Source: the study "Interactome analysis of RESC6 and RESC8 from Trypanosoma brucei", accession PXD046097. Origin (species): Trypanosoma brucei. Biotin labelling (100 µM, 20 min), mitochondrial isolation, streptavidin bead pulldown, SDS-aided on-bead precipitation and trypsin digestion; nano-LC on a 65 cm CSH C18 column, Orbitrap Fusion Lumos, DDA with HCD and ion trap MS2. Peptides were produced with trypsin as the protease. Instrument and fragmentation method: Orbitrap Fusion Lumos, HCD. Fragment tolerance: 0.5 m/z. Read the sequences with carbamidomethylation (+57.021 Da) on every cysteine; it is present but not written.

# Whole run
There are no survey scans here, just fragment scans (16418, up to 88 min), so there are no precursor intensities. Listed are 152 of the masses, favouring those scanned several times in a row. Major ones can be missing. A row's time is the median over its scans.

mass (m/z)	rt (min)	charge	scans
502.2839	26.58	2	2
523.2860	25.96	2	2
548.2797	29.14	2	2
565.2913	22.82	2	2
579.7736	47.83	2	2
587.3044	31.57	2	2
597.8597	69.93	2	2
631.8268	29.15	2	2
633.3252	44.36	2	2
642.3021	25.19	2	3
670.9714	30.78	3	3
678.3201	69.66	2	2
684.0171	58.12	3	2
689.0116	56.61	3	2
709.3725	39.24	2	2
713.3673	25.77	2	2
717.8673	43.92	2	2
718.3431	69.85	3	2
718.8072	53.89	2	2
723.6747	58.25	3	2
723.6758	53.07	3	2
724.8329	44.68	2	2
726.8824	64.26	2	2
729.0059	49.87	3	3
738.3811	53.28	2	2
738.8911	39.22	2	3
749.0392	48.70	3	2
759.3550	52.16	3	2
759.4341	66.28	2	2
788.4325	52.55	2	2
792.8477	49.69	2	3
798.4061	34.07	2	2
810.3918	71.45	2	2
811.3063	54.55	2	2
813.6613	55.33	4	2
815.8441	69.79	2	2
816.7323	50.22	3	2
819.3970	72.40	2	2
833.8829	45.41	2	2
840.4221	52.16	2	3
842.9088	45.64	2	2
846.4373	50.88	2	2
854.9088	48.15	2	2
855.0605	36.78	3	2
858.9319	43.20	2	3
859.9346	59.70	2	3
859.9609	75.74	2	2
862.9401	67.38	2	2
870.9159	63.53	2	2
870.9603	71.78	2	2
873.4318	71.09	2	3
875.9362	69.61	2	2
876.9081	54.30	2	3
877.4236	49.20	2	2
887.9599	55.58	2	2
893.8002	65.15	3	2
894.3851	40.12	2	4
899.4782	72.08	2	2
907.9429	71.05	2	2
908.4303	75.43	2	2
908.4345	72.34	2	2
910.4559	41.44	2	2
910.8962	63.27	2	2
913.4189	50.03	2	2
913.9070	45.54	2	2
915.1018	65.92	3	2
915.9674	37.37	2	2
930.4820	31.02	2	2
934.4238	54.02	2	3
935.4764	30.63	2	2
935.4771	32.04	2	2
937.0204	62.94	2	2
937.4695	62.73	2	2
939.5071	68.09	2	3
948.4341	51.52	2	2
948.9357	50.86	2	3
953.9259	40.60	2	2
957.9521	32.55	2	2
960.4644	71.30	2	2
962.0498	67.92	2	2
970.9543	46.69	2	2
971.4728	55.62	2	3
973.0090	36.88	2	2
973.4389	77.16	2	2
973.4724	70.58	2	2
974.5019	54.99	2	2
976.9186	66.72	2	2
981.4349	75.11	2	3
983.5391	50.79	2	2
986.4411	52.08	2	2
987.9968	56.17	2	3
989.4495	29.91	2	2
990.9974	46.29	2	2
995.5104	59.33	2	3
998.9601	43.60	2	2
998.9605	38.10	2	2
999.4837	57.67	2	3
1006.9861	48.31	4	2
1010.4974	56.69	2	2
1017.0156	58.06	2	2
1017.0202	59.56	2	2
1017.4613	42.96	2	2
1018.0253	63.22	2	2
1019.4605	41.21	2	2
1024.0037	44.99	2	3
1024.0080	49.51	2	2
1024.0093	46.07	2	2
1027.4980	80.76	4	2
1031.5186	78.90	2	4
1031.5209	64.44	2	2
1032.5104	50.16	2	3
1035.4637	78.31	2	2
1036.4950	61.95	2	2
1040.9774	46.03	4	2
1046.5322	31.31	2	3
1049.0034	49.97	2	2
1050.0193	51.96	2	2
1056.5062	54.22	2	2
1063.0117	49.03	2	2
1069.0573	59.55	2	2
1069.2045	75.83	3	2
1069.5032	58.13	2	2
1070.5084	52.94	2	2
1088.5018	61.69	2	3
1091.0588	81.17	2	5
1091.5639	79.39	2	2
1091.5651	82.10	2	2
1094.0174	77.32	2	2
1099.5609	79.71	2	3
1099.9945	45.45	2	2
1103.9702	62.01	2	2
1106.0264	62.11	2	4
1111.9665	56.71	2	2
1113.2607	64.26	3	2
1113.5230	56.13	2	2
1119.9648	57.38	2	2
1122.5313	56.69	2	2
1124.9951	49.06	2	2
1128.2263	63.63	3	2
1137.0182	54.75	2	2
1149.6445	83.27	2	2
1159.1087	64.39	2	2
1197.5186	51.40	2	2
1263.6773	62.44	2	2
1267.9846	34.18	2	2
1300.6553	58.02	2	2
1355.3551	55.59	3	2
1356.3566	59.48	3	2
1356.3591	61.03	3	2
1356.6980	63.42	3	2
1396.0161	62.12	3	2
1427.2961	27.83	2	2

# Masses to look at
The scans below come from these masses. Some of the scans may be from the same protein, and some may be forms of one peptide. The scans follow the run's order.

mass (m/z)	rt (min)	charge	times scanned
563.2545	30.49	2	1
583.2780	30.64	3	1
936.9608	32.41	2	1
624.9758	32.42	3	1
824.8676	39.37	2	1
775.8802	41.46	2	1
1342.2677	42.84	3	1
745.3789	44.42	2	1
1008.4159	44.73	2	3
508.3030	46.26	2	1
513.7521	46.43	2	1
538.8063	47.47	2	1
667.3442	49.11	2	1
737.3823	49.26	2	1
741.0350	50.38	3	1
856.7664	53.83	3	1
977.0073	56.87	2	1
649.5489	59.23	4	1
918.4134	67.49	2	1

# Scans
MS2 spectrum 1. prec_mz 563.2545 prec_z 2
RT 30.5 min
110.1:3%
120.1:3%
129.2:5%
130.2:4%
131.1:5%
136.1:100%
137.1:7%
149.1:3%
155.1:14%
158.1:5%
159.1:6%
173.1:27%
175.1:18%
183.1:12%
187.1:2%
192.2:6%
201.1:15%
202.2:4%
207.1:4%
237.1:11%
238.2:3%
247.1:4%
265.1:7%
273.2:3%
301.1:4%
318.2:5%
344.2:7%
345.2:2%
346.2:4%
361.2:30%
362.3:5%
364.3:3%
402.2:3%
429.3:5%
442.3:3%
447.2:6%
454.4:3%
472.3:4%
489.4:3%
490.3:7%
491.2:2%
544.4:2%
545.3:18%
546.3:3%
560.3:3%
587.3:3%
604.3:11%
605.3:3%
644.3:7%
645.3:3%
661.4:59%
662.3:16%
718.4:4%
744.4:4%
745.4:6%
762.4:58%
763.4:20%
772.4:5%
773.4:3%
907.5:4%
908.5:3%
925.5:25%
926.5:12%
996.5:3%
Peaks accounted for: y1 +R at 175.1, y2 +W at 361.2, y3 +E at 490.3, y4 +N at 604.3, y5 +G at 661.4, y6 +T at 762.4, y7 +Y at 925.5, y8 +A at 996.5, b2 +EA at 201.1, b3 +Y at 364.3, y2-NH3 at 344.2, y3-H2O at 472.3, y4-NH3 at 587.3, y5-NH3 at 644.3, y6-H2O at 744.4, y6-NH3 at 745.4, y7-H2O at 907.5, b2-H2O at 183.1, b3-H2O at 346.2, b4-H2O at 447.2, a2 at 173.1, immonium Y at 136.1, immonium W at 159.1, y2 iso1 at 362.3, y3 iso1 at 491.2, y4 iso1 at 605.3, y5-NH3 iso1 at 645.3, y5 iso1 at 662.3, y6 iso1 at 763.4, y7 iso1 at 926.5
Top candidate: EAYTGNEWR (prob. 99%)
Protein: Uncharacterized protein (Tb08.5H5.480, Q57UJ2)

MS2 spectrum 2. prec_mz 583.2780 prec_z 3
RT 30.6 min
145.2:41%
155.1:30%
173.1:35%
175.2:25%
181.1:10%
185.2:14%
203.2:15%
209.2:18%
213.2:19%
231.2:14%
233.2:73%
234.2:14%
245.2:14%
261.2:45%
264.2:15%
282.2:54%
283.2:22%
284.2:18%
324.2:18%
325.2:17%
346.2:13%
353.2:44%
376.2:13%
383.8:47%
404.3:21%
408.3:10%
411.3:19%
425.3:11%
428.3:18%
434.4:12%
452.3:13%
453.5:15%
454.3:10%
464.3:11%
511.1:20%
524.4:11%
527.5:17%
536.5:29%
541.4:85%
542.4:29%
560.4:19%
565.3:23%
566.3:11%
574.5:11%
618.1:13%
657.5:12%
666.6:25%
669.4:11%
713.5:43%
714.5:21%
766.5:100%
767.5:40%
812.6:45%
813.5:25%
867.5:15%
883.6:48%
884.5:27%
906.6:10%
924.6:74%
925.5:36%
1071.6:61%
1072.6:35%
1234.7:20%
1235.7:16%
Peaks accounted for: y1 +R at 175.2, y3 +TQ at 404.3, y4 +H at 541.4, y5 +Q at 669.4, y6 +P at 766.5, y6++ at 383.8, y7 +T at 867.5, y7++ at 434.4, y8 +G at 924.6, y9 +F at 1071.6, y9++ at 536.5, y10 +Y at 1234.7, y10++ at 618.1, y11++ +P at 666.6, b2 +AT at 173.1, y4-NH3 at 524.4, y7-H2O++ at 425.3, y8-H2O at 906.6, y9-H2O++ at 527.5, y11-H2O++ at 657.5, b2-H2O at 155.1, a2 at 145.2, y4 iso1 at 542.4, y6 iso1 at 767.5, y8 iso1 at 925.5, y9 iso1 at 1072.6, y10 iso1 at 1235.7
Top candidate: ATEDPYFGTPQHTQR (prob. 99%)
Protein: Uncharacterized protein (Tb08.5H5.480, Q57UJ2)

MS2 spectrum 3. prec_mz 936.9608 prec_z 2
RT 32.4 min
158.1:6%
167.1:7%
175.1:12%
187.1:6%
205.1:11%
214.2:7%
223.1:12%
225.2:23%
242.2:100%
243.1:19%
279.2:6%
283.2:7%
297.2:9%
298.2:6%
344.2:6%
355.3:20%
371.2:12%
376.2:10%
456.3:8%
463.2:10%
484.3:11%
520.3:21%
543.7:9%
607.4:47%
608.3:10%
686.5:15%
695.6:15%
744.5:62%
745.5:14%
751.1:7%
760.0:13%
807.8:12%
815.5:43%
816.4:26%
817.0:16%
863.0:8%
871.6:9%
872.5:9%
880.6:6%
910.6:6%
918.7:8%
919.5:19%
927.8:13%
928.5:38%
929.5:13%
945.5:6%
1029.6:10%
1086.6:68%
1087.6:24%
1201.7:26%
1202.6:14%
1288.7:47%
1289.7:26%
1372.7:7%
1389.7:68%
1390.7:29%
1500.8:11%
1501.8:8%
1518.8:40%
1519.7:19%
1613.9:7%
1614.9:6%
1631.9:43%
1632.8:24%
Peaks accounted for: y1 +R at 175.1, y4 +GGS at 376.2, y5 +S at 463.2, y6 +G at 520.3, y7 +S at 607.4, y8 +H at 744.5, y9 +A at 815.5, y10 +L at 928.5, y11 +T at 1029.6, y12 +G at 1086.6, y12++ at 543.7, y13 +D at 1201.7, y14 +S at 1288.7, y15 +T at 1389.7, y15++ at 695.6, y16 +E at 1518.8, y16++ at 760.0, y17 +L at 1631.9, y18++ +Q at 880.6, b2 +LQ at 242.2, b3 +L at 355.3, b4 +E at 484.3, b9 at 945.5, y1-NH3 at 158.1, y10-H2O at 910.6, y15-NH3 at 1372.7, y15-H2O++ at 686.5, y16-H2O at 1500.8, y16-H2O++ at 751.1, y17-H2O at 1613.9, y18-H2O++ at 871.6, b2-NH3 at 225.2, a2 at 214.2, y7 iso1 at 608.3, y8 iso1 at 745.5, y9 iso1 at 816.4, y10 iso1 at 929.5, y12 iso1 at 1087.6, y13 iso1 at 1202.6, y14 iso1 at 1289.7, y15 iso1 at 1390.7, y16 iso1 at 1519.7, y17 iso1 at 1632.8
Top candidate: LQLETSDGTLAHSGSGGSR (prob. 99%)
Protein: Uncharacterized protein (Tb08.5H5.480, Q57UJ2)

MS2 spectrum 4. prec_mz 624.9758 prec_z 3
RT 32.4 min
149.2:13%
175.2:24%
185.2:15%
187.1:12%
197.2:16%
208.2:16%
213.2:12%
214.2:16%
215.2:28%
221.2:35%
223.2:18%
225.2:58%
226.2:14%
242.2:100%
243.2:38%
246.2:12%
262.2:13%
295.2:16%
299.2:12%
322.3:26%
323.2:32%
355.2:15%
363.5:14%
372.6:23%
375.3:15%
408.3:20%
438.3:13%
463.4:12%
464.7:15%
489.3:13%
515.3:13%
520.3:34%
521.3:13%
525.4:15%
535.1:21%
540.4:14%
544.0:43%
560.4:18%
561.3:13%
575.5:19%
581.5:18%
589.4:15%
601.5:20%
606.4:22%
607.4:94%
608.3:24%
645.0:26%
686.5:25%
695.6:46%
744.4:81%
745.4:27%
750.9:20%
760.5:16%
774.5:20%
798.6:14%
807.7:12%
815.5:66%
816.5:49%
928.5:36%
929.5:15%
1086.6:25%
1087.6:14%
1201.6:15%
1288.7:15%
Same neutral mass as scan 3, at another charge and at about the same time. The peaks in common include that scan's y8, y9, y10, y12, y12++, y13, y14 and y15++.
Peaks accounted for: y1 +R at 175.2, y2 +S at 262.2, y5 +SGG at 463.4, y6 +G at 520.3, y7 +S at 607.4, y8 +H at 744.4, y9 +A at 815.5, y9++ at 408.3, y10 +L at 928.5, y11++ +T at 515.3, y12 +G at 1086.6, y12++ at 544.0, y13 +D at 1201.6, y13++ at 601.5, y14 +S at 1288.7, y14++ at 645.0, y15++ +T at 695.6, b2 +LQ at 242.2, b3 +L at 355.2, y16-H2O++ at 750.9, b2-NH3 at 225.2, a2 at 214.2, y6 iso1 at 521.3, y7 iso1 at 608.3, y8 iso1 at 745.4, y10 iso1 at 929.5, y12 iso1 at 1087.6
Top candidate: LQLETSDGTLAHSGSGGSR (prob. 99%)
Protein: Uncharacterized protein (Tb08.5H5.480, Q57UJ2)

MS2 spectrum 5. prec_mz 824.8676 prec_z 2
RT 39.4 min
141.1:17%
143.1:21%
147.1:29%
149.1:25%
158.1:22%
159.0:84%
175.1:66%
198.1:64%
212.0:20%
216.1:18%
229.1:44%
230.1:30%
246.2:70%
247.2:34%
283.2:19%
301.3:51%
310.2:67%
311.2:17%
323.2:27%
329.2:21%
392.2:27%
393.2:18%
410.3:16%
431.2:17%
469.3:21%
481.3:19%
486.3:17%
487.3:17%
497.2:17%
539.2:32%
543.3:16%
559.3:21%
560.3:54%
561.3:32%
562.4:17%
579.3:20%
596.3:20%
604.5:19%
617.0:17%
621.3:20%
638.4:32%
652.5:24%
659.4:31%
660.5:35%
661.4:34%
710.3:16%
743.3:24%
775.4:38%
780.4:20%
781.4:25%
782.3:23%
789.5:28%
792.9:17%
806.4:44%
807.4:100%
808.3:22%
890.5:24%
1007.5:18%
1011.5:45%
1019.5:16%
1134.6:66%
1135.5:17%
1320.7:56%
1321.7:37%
Peaks accounted for: y1 +K at 147.1, y2 +Y at 310.2, y4 +ND at 539.2, y5 +V at 638.4, y6 +H at 775.4, y7 +D at 890.5, y8 +E at 1019.5, y9 +D at 1134.6, y10 +W at 1320.7, b3 +GTG at 216.1, b4 +L at 329.2, b9 at 1011.5, y5-NH3 at 621.3, b2-H2O at 141.1, b3-H2O at 198.1, b5-H2O at 497.2, a4 at 301.3, y9 iso1 at 1135.5, y10 iso1 at 1321.7
Top candidate: GTGLWDEDHVNDYK (prob. 99%)
Protein: Uncharacterized protein (Tb05.45E22.420, Q57Z37)

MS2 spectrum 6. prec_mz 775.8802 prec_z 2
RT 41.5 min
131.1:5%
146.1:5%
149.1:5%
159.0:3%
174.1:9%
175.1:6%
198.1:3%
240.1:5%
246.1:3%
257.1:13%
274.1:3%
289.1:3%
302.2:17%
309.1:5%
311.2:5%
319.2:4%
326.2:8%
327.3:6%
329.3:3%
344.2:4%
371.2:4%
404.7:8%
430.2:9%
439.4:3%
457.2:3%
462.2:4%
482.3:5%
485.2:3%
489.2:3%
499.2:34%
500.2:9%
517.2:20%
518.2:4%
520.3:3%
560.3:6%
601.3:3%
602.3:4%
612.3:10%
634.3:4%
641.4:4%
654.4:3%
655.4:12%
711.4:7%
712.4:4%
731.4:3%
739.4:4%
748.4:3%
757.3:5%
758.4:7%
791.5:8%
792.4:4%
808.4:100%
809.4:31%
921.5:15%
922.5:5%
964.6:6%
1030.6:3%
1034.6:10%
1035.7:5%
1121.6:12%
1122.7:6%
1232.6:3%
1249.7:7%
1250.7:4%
Peaks accounted for: y2 +NR at 289.1, y5 +HNN at 654.4, y6 +G at 711.4, y7 +P at 808.4, y7++ at 404.7, y8 +I at 921.5, y10 +SL at 1121.6, y11 +Q at 1249.7, b1 +[Acetyl]-M at 174.1, b2 +Q at 302.2, b3 +Q at 430.2, y7-NH3 at 791.5, y11-NH3 at 1232.6, b5-H2O at 612.3, a1 at 146.1, a2 at 274.1, a4 at 489.2, a5 at 602.3, b4-H2O or y4-H2O at 499.2, b4 or y4 at 517.2, y9 or b9 at 1034.6, y6 iso1 at 712.4, y7-NH3 iso1 at 792.4, y7 iso1 at 809.4, y8 iso1 at 922.5, y10 iso1 at 1122.7, y11 iso1 at 1250.7
Top candidate: [Acetyl]-MQQSLIPGHNNNR (prob. 99%)
Protein: EF-hand domain-containing protein (Tb11.01.1625, Q383U3)

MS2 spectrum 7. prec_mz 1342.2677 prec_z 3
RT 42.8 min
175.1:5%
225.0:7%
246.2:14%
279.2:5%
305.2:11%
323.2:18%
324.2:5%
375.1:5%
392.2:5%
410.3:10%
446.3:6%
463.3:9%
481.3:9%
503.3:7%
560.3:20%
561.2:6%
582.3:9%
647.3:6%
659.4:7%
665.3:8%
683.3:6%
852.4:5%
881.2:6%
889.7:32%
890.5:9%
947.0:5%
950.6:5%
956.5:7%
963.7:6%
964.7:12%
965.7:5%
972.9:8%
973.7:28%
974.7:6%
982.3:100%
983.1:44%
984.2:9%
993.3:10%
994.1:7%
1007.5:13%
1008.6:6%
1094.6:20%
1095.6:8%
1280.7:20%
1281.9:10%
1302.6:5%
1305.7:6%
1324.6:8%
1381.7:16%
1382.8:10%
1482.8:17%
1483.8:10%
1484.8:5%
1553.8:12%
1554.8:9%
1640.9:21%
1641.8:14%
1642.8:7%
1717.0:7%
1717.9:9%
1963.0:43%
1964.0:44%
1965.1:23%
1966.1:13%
Peaks accounted for: no ion series assigned
Top candidate: no peptide assigned

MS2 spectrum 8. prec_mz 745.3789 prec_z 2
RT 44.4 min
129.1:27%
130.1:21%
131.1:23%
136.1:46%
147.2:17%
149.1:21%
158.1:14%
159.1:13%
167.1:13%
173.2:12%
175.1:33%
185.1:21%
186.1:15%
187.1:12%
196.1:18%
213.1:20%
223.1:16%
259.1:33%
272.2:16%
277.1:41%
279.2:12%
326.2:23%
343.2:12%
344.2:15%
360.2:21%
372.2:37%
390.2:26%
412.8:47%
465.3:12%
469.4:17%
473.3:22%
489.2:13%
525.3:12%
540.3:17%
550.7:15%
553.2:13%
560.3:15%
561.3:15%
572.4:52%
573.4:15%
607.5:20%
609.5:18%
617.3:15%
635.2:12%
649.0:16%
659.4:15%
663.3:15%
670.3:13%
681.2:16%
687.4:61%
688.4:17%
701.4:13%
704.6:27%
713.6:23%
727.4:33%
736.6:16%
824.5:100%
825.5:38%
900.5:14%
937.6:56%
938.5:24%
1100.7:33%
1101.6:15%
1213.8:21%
Peaks accounted for: y1 +R at 175.1, y3 +AN at 360.2, y4 +I at 473.3, y5 +V at 572.4, y6 +D at 687.4, y6++ at 344.2, y7 +H at 824.5, y7++ at 412.8, y8 +L at 937.6, y8++ at 469.4, y9 +Y at 1100.7, y10 +L at 1213.8, y10++ at 607.5, y11++ +M[Oxidation] at 681.2, b2 +EM[Oxidation] at 277.1, b3 +L at 390.2, b4 +Y at 553.2, y2-NH3 at 272.2, y3-NH3 at 343.2, y6-NH3 at 670.3, b2-H2O at 259.1, b3-H2O at 372.2, b7-H2O at 900.5, a4 at 525.3, precursor-H2O++ at 736.6, immonium Y at 136.1, y5 iso1 at 573.4, y6 iso1 at 688.4, y7 iso1 at 825.5, y8 iso1 at 938.5, y9 iso1 at 1101.6
Top candidate: EM[Oxidation]LYLHDVIANR (prob. 99%)
Protein: Uncharacterized protein (Tb08.5H5.480, Q57UJ2)

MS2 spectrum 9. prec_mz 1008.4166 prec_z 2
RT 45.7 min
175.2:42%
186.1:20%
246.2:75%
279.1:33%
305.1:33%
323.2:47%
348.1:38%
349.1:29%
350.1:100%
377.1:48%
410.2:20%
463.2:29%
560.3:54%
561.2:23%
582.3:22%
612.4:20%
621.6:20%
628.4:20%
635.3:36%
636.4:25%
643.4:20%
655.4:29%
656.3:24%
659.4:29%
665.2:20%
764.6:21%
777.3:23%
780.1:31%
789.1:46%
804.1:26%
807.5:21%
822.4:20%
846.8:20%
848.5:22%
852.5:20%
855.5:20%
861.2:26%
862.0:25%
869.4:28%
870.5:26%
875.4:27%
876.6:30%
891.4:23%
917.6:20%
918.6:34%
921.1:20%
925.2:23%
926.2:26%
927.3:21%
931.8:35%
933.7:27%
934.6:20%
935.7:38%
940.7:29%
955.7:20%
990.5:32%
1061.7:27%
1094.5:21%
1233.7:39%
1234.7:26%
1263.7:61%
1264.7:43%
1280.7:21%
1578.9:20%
Peaks accounted for: no ion series assigned
Top candidate: no reliable match

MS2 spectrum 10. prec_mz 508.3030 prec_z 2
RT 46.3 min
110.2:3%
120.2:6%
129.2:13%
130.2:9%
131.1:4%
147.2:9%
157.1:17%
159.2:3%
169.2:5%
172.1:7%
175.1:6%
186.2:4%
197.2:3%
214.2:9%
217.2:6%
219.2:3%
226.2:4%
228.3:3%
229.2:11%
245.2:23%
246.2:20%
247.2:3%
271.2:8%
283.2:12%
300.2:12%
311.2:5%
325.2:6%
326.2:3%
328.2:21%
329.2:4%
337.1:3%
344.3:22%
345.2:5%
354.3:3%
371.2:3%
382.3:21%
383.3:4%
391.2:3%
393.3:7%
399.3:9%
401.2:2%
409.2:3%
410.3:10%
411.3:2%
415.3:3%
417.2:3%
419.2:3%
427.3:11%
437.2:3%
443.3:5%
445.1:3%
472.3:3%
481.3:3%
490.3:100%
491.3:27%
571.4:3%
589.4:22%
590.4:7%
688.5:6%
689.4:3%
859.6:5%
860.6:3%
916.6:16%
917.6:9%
Peaks accounted for: y1 +K at 147.2, y2 +V at 246.2, y3 +F at 393.3, y4 +P at 490.3, y5 +V at 589.4, y6 +V at 688.5, y8 +GN at 859.6, y9 +G at 916.6, b2 +VG at 157.1, b3 +G at 214.2, b4 +N at 328.2, b5 +V at 427.3, y2-H2O at 228.3, y2-NH3 at 229.2, y4-H2O at 472.3, y5-H2O at 571.4, b4-NH3 at 311.2, b5-H2O at 409.2, b5-NH3 at 410.3, a3 at 186.2, a4 at 300.2, a5 at 399.3, a2 or y1-H2O at 129.2, immonium F at 120.2, b5-NH3 iso1 at 411.3, y4 iso1 at 491.3, y5 iso1 at 590.4, y6 iso1 at 689.4, y8 iso1 at 860.6, y9 iso1 at 917.6
Top candidate: VGGNVVPFVK (prob. 99%)
Protein: Uncharacterized protein (Tb08.5H5.480, Q57UJ2)

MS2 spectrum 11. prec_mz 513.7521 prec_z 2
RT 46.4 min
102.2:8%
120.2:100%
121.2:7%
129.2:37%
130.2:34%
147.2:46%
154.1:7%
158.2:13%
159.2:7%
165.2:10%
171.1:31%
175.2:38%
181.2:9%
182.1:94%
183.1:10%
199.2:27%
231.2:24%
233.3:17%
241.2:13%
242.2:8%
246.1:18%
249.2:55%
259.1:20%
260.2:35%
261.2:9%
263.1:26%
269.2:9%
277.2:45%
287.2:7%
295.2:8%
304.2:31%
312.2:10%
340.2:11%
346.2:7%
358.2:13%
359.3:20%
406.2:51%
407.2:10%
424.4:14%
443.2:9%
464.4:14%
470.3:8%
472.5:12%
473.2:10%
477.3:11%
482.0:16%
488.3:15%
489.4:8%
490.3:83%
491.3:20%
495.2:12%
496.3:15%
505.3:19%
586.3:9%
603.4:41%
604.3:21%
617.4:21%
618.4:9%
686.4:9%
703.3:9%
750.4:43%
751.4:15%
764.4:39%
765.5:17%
Peaks accounted for: y1 +R at 175.2, y2 +E at 304.2, y4 +GE at 490.3, y5 +I at 603.4, y6 +F at 750.4, b2 +EF at 277.2, y2-NH3 at 287.2, y4-NH3 at 473.2, b2-H2O at 259.1, b3-H2O at 406.2, a1 at 102.2, a2 at 249.2, immonium F at 120.2, b3-H2O iso1 at 407.2, y4 iso1 at 491.3, y5 iso1 at 604.3, y6 iso1 at 751.4
Top candidate: EFFIGEER (prob. 99%)
Protein: Uncharacterized protein (Tb05.45E22.420, Q57Z37)

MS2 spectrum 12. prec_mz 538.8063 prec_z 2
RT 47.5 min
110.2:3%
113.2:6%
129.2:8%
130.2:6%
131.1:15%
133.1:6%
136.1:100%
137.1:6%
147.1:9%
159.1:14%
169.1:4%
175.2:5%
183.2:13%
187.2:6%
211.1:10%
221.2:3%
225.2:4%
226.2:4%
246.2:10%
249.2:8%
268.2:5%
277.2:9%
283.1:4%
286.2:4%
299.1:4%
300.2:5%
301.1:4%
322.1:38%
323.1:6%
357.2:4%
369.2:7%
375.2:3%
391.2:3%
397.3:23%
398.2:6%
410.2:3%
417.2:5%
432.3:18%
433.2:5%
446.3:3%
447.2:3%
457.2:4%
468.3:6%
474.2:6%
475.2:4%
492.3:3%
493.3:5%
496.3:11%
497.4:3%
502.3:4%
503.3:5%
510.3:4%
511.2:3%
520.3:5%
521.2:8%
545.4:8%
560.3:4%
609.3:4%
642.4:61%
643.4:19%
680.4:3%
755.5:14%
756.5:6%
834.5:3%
Peaks accounted for: y1 +K at 147.1, y2 +V at 246.2, y3 +E at 375.2, y4 +G at 432.3, y5 +I at 545.4, y6 +P at 642.4, y7 +L at 755.5, b2 +TG at 159.1, b3 +Y at 322.1, y1-H2O at 129.2, y3-H2O at 357.2, b4-H2O at 417.2, a2 at 131.1, immonium Y at 136.1, y4 iso1 at 433.2, y6 iso1 at 643.4, y7 iso1 at 756.5
Top candidate: TGYLPIGEVK (prob. 99%)
Protein: EF-hand domain-containing protein (Tb11.01.1625, Q383U3)

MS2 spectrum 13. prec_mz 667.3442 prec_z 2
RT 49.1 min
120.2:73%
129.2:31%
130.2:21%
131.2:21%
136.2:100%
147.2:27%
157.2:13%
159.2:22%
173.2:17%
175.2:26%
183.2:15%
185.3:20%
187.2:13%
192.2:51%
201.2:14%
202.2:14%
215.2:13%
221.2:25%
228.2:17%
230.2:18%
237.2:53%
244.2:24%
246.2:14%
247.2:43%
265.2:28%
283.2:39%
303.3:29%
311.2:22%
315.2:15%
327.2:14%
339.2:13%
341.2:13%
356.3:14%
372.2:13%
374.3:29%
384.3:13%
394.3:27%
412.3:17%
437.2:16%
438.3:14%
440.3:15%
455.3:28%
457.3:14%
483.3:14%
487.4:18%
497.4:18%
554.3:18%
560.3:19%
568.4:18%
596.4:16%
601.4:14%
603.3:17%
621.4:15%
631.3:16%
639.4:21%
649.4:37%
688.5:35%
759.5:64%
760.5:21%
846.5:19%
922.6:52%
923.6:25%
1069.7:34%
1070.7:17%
Peaks accounted for: y1 +K at 147.2, y2 +V at 246.2, y3 +G at 303.3, y4 +A at 374.3, y5 +L at 487.4, y6 +N at 601.4, y7 +S at 688.5, y8 +A at 759.5, y9 +Y at 922.6, y10 +F at 1069.7, b2 +YT at 265.2, b3 +F at 412.3, y1-H2O at 129.2, y2-H2O at 228.2, y4-H2O at 356.3, b2-H2O at 247.2, b3-H2O at 394.3, a2 at 237.2, a3 at 384.3, immonium F at 120.2, y8 iso1 at 760.5, y9 iso1 at 923.6, y10 iso1 at 1070.7
Top candidate: YTFYASNLAGVK (prob. 99%)
Protein: very-long-chain (3R)-3-hydroxyacyl-CoA dehydratase (Tb10.406.0290, Q389R7)

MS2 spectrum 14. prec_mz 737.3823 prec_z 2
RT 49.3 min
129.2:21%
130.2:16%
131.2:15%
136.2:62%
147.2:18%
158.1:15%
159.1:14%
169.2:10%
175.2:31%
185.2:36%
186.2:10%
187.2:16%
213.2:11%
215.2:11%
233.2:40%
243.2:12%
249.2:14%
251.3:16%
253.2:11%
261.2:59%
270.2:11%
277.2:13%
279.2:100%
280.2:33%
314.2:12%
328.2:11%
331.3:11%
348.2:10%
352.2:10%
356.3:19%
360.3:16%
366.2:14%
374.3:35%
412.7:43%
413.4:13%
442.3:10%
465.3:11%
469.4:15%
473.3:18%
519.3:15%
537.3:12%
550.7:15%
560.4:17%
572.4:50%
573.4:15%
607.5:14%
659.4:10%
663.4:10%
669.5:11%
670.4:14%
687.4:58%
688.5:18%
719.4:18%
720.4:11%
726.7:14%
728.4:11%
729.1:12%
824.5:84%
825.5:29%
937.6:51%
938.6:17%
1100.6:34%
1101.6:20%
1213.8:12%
Against scan 8, the neutral mass is about 15.99 Da lighter. Recurring here: that scan's y6, y7, y7++, y8, y8++, y9, y10 and y10++. Moved by the same mass: that scan's b2 to 261.2, b3 to 374.3, b4 to 537.3.
Peaks accounted for: y1 +R at 175.2, y3 +AN at 360.3, y4 +I at 473.3, y5 +V at 572.4, y6 +D at 687.4, y7 +H at 824.5, y7++ at 412.7, y8 +L at 937.6, y8++ at 469.4, y9 +Y at 1100.6, y10 +L at 1213.8, y10++ at 607.5, b2 +EM at 261.2, b3 +L at 374.3, b4 +Y at 537.3, y1-NH3 at 158.1, y6-H2O at 669.5, y6-NH3 at 670.4, b2-H2O at 243.2, b3-H2O at 356.3, b4-H2O at 519.3, a2 at 233.2, precursor-H2O++ at 728.4, immonium Y at 136.2, y5 iso1 at 573.4, y6 iso1 at 688.5, y7 iso1 at 825.5, y8 iso1 at 938.6, y9 iso1 at 1101.6
Top candidate: EMLYLHDVIANR (prob. 99%)
Protein: Uncharacterized protein (Tb08.5H5.480, Q57UJ2)

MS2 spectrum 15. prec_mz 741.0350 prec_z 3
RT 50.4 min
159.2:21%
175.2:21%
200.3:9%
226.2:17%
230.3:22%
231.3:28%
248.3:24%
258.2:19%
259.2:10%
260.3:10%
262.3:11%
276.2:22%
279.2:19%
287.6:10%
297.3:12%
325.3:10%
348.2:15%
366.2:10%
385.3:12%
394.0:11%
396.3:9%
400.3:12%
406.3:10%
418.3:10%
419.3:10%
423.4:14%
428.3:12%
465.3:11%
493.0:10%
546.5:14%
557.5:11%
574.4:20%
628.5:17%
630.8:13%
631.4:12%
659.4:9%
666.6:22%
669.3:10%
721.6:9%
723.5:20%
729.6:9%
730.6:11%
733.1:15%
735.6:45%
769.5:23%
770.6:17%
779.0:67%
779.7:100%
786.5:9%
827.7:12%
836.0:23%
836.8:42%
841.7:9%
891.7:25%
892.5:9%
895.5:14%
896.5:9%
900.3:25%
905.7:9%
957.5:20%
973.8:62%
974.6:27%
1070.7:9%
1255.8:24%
Peaks accounted for: y1 +R at 175.2, y3 +NE at 418.3, y4 +R at 574.4, y6 +PD at 786.5, y6++ at 394.0, y8++ +VV at 493.0, y11++ +AFE at 666.6, y12++ +Q at 730.6, y13++ +P at 779.0, y14++ +N at 836.0, y15++ +Q at 900.3, y16++ +F at 973.8, b2 +QF at 276.2, b3 +F at 423.4, y3-H2O at 400.3, b2-H2O at 258.2, b3-NH3 at 406.3, a2 at 248.3, y9++ or y4-NH3 at 557.5
Top candidate: QFFQNPQAFEVVPDRNER (prob. 99%)
Protein: Uncharacterized protein (Tb08.5H5.480, Q57UJ2)

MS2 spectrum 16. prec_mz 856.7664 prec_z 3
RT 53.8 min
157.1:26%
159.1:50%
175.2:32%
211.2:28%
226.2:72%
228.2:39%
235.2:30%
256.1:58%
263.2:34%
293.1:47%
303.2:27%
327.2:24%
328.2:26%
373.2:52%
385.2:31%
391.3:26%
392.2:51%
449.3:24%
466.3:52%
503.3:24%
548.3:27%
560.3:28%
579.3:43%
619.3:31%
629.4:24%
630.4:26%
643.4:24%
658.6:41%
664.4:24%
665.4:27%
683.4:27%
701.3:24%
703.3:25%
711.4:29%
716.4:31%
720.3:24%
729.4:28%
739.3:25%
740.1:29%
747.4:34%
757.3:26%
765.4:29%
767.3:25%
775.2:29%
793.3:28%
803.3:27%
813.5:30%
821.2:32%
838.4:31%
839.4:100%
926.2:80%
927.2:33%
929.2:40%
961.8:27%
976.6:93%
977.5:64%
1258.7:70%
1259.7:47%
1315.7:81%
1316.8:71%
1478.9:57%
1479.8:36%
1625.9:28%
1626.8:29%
Peaks accounted for: y1 +R at 175.2, y3 +AG at 303.2, y4 +Y at 466.3, y5 +I at 579.3, y6 +H at 716.4, y8 +PY at 976.6, y11 +PGQ at 1258.7, y12 +G at 1315.7, y12++ at 658.6, y13 +Y at 1478.9, y13++ at 740.1, y14 +F at 1625.9, y14++ at 813.5, y16++ +PQ at 926.2, y17++ +A at 961.8, b2 +GV at 157.1, b3 +V at 256.1, b5 +YE at 548.3, y4-NH3 at 449.3, b6-H2O at 629.4, a3 at 228.2, a4 at 391.3, y8 iso1 at 977.5, y11 iso1 at 1259.7, y12 iso1 at 1316.8, y13 iso1 at 1479.8, y14 iso1 at 1626.8
Top candidate: GVVYEVAPQFYGPGQPYHIYAGR (prob. 99%)
Protein: Cytochrome b5 heme-binding domain-containing protein (Tb04.2L9.1160, Q581R4)

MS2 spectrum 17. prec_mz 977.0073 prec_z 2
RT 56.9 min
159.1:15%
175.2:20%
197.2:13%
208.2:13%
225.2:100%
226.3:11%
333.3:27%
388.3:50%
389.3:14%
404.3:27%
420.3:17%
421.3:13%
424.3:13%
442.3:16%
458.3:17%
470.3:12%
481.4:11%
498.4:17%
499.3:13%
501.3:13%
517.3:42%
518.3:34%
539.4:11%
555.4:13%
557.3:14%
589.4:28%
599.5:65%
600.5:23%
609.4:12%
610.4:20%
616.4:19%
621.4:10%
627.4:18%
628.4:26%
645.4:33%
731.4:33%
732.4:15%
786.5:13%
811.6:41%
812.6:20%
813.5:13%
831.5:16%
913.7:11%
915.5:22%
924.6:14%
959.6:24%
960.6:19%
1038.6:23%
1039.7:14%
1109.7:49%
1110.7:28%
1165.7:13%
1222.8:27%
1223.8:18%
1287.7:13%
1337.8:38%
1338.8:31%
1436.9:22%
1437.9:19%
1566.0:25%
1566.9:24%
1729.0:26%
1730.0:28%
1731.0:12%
Peaks accounted for: y1 +R at 175.2, y4 +PLI at 498.4, y5 +T at 599.5, y7 +PD at 811.6, y8 +L at 924.6, y9 +N at 1038.6, y10 +A at 1109.7, y10++ at 555.4, y11 +I at 1222.8, y12 +D at 1337.8, y13 +V at 1436.9, y14 +E at 1566.0, y15 +Y at 1729.0, b2 +SH at 225.2, b3 +Y at 388.3, b4 +E at 517.3, b5 +V at 616.4, b6 +D at 731.4, b8 +IA at 915.5, b8++ at 458.3, y4-NH3 at 481.4, b2-NH3 at 208.2, a2 at 197.2, b3 iso1 at 389.3, y5 iso1 at 600.5, b6 iso1 at 732.4, y7 iso1 at 812.6, y9 iso1 at 1039.7, y10 iso1 at 1110.7, y11 iso1 at 1223.8, y12 iso1 at 1338.8, y13 iso1 at 1437.9, y14 iso1 at 1566.9, y15 iso1 at 1730.0
Top candidate: SHYEVDIANLPDTPLIR (prob. 99%)
Protein: Uncharacterized protein (Tb05.45E22.420, Q57Z37)

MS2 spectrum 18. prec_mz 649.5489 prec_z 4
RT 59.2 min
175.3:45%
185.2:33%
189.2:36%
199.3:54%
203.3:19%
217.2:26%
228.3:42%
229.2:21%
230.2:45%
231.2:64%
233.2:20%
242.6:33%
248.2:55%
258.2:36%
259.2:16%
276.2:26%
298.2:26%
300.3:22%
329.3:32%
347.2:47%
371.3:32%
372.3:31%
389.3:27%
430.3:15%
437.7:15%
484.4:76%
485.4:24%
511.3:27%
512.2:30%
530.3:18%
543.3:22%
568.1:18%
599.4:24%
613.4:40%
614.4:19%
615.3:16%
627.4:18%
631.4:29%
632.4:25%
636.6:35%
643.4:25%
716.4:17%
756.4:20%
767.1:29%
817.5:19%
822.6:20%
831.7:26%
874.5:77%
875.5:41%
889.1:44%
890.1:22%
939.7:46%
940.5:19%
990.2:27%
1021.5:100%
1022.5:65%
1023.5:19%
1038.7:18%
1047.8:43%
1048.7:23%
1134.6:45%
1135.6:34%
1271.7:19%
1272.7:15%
Peaks accounted for: y1 +R at 175.3, y3 +GD at 347.2, y4 +H at 484.4, y5 +E at 613.4, y7 +GF at 817.5, y8 +G at 874.5, y8++ at 437.7, y9 +F at 1021.5, y9++ at 511.3, y10 +L at 1134.6, y10++ at 568.1, y11 +H at 1271.7, y11++ at 636.6, y12++ +C at 716.4, y13++ +T at 767.1, y14++ +E at 831.7, y15++ +D at 889.1, y16++ +T at 939.7, y17++ +T at 990.2, y18++ +D at 1047.8, b2 +QF at 276.2, b3 +L at 389.3, y14-H2O++ at 822.6, y18-H2O++ at 1038.7, b2-H2O at 258.2, b3-H2O at 371.3, b5-H2O at 599.4, a2 at 248.2, y5 iso1 at 614.4, y8 iso1 at 875.5, y9 iso1 at 1022.5, y10 iso1 at 1135.6, y11 iso1 at 1272.7
Top candidate: QFLIDTTDETCHLFGGFEHGDR (prob. 99%)
Protein: Uncharacterized protein (Tb08.5H5.480, Q57UJ2)

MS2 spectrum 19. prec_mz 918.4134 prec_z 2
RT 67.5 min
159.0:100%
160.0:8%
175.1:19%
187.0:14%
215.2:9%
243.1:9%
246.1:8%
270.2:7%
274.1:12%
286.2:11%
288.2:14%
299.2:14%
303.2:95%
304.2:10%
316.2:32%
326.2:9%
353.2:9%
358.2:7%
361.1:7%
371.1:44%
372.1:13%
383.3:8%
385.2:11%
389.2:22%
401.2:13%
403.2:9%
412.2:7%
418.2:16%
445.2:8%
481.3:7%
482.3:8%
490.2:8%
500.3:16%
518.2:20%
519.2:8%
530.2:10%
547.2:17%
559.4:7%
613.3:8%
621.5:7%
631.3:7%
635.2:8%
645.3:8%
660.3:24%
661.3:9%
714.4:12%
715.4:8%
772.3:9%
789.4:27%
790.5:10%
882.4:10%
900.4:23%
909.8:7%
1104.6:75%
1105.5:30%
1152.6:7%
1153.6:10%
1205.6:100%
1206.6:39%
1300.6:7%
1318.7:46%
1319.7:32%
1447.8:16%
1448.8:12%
Peaks accounted for: y2 +QR at 303.2, y3 +D at 418.2, y4 +E at 547.2, y5 +L at 660.3, y6 +E at 789.4, y8 +WE at 1104.6, y9 +T at 1205.6, y10 +L at 1318.7, y11 +E at 1447.8, b3 +DSW at 389.2, b4 +E at 518.2, b5 +L at 631.3, y2-NH3 at 286.2, y3-NH3 at 401.2, y4-NH3 at 530.2, y6-NH3 at 772.3, y10-H2O at 1300.6, b3-H2O at 371.1, b4-H2O at 500.3, b5-H2O at 613.3, b6-H2O at 714.4, a3 at 361.1, a4 at 490.2, y1 or a2 at 175.1, b7-H2O or y7-H2O at 900.4, immonium W at 159.0, b3-H2O iso1 at 372.1, b4 iso1 at 519.2, y5 iso1 at 661.3, y6 iso1 at 790.5, y8 iso1 at 1105.5, y9 iso1 at 1206.6, y10 iso1 at 1319.7, y11 iso1 at 1448.8
Top candidate: DSWELTWEELEDQR (prob. 99%)
Protein: Gamma carbonic dehydratase (Tb11.02.5070, Q384U9)

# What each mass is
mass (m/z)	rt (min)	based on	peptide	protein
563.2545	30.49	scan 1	EAYTGNEWR	Tb08.5H5.480
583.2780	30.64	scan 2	ATEDPYFGTPQHTQR	Tb08.5H5.480
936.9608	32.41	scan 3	LQLETSDGTLAHSGSGGSR	Tb08.5H5.480
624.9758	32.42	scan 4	LQLETSDGTLAHSGSGGSR	Tb08.5H5.480
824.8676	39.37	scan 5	GTGLWDEDHVNDYK	Tb05.45E22.420
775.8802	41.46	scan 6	[Acetyl]-MQQSLIPGHNNNR	EF-hand domain-containing protein (Q383U3)
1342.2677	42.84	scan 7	unknown	-
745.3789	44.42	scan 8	EM[Oxidation]LYLHDVIANR	Tb08.5H5.480
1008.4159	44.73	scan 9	unknown	-
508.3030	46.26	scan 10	VGGNVVPFVK	Tb08.5H5.480
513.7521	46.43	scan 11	EFFIGEER	Tb05.45E22.420
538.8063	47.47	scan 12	TGYLPIGEVK	EF-hand domain-containing protein (Q383U3)
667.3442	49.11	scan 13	YTFYASNLAGVK	very-long-chain (3R)-3-hydroxyacyl-CoA dehydratase (Q389R7)
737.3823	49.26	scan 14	EMLYLHDVIANR	Tb08.5H5.480
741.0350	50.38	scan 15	QFFQNPQAFEVVPDRNER	Tb08.5H5.480
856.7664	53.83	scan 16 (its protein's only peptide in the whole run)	GVVYEVAPQFYGPGQPYHIYAGR	Cytochrome b5 heme-binding domain-containing protein (Q581R4) (rests on one peptide)
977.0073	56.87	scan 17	SHYEVDIANLPDTPLIR	Tb05.45E22.420
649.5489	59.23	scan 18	QFLIDTTDETCHLFGGFEHGDR	Tb08.5H5.480
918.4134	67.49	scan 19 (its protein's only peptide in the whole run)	DSWELTWEELEDQR	Gamma carbonic dehydratase (Q384U9) (rests on one peptide)

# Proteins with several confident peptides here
- Scans 1, 2, 3, 4, 8, 10, 14, 15 and 18: 7 peptides of Uncharacterized protein (Tb08.5H5.480, Q57UJ2). These scans cover residues 345-359, 512-532, 626-647, 879-896, 1141-1159 and 1255-1264 of its 1788 residues.
- Scans 5, 11 and 17: 3 peptides of Uncharacterized protein (Tb05.45E22.420, Q57Z37). These scans cover residues 18-31, 159-175 and 179-186 of its 191 residues.
- Scans 6 and 12: 2 peptides of EF-hand domain-containing protein (Tb11.01.1625, Q383U3). These scans cover residues 1-13 and 46-55 of its 103 residues.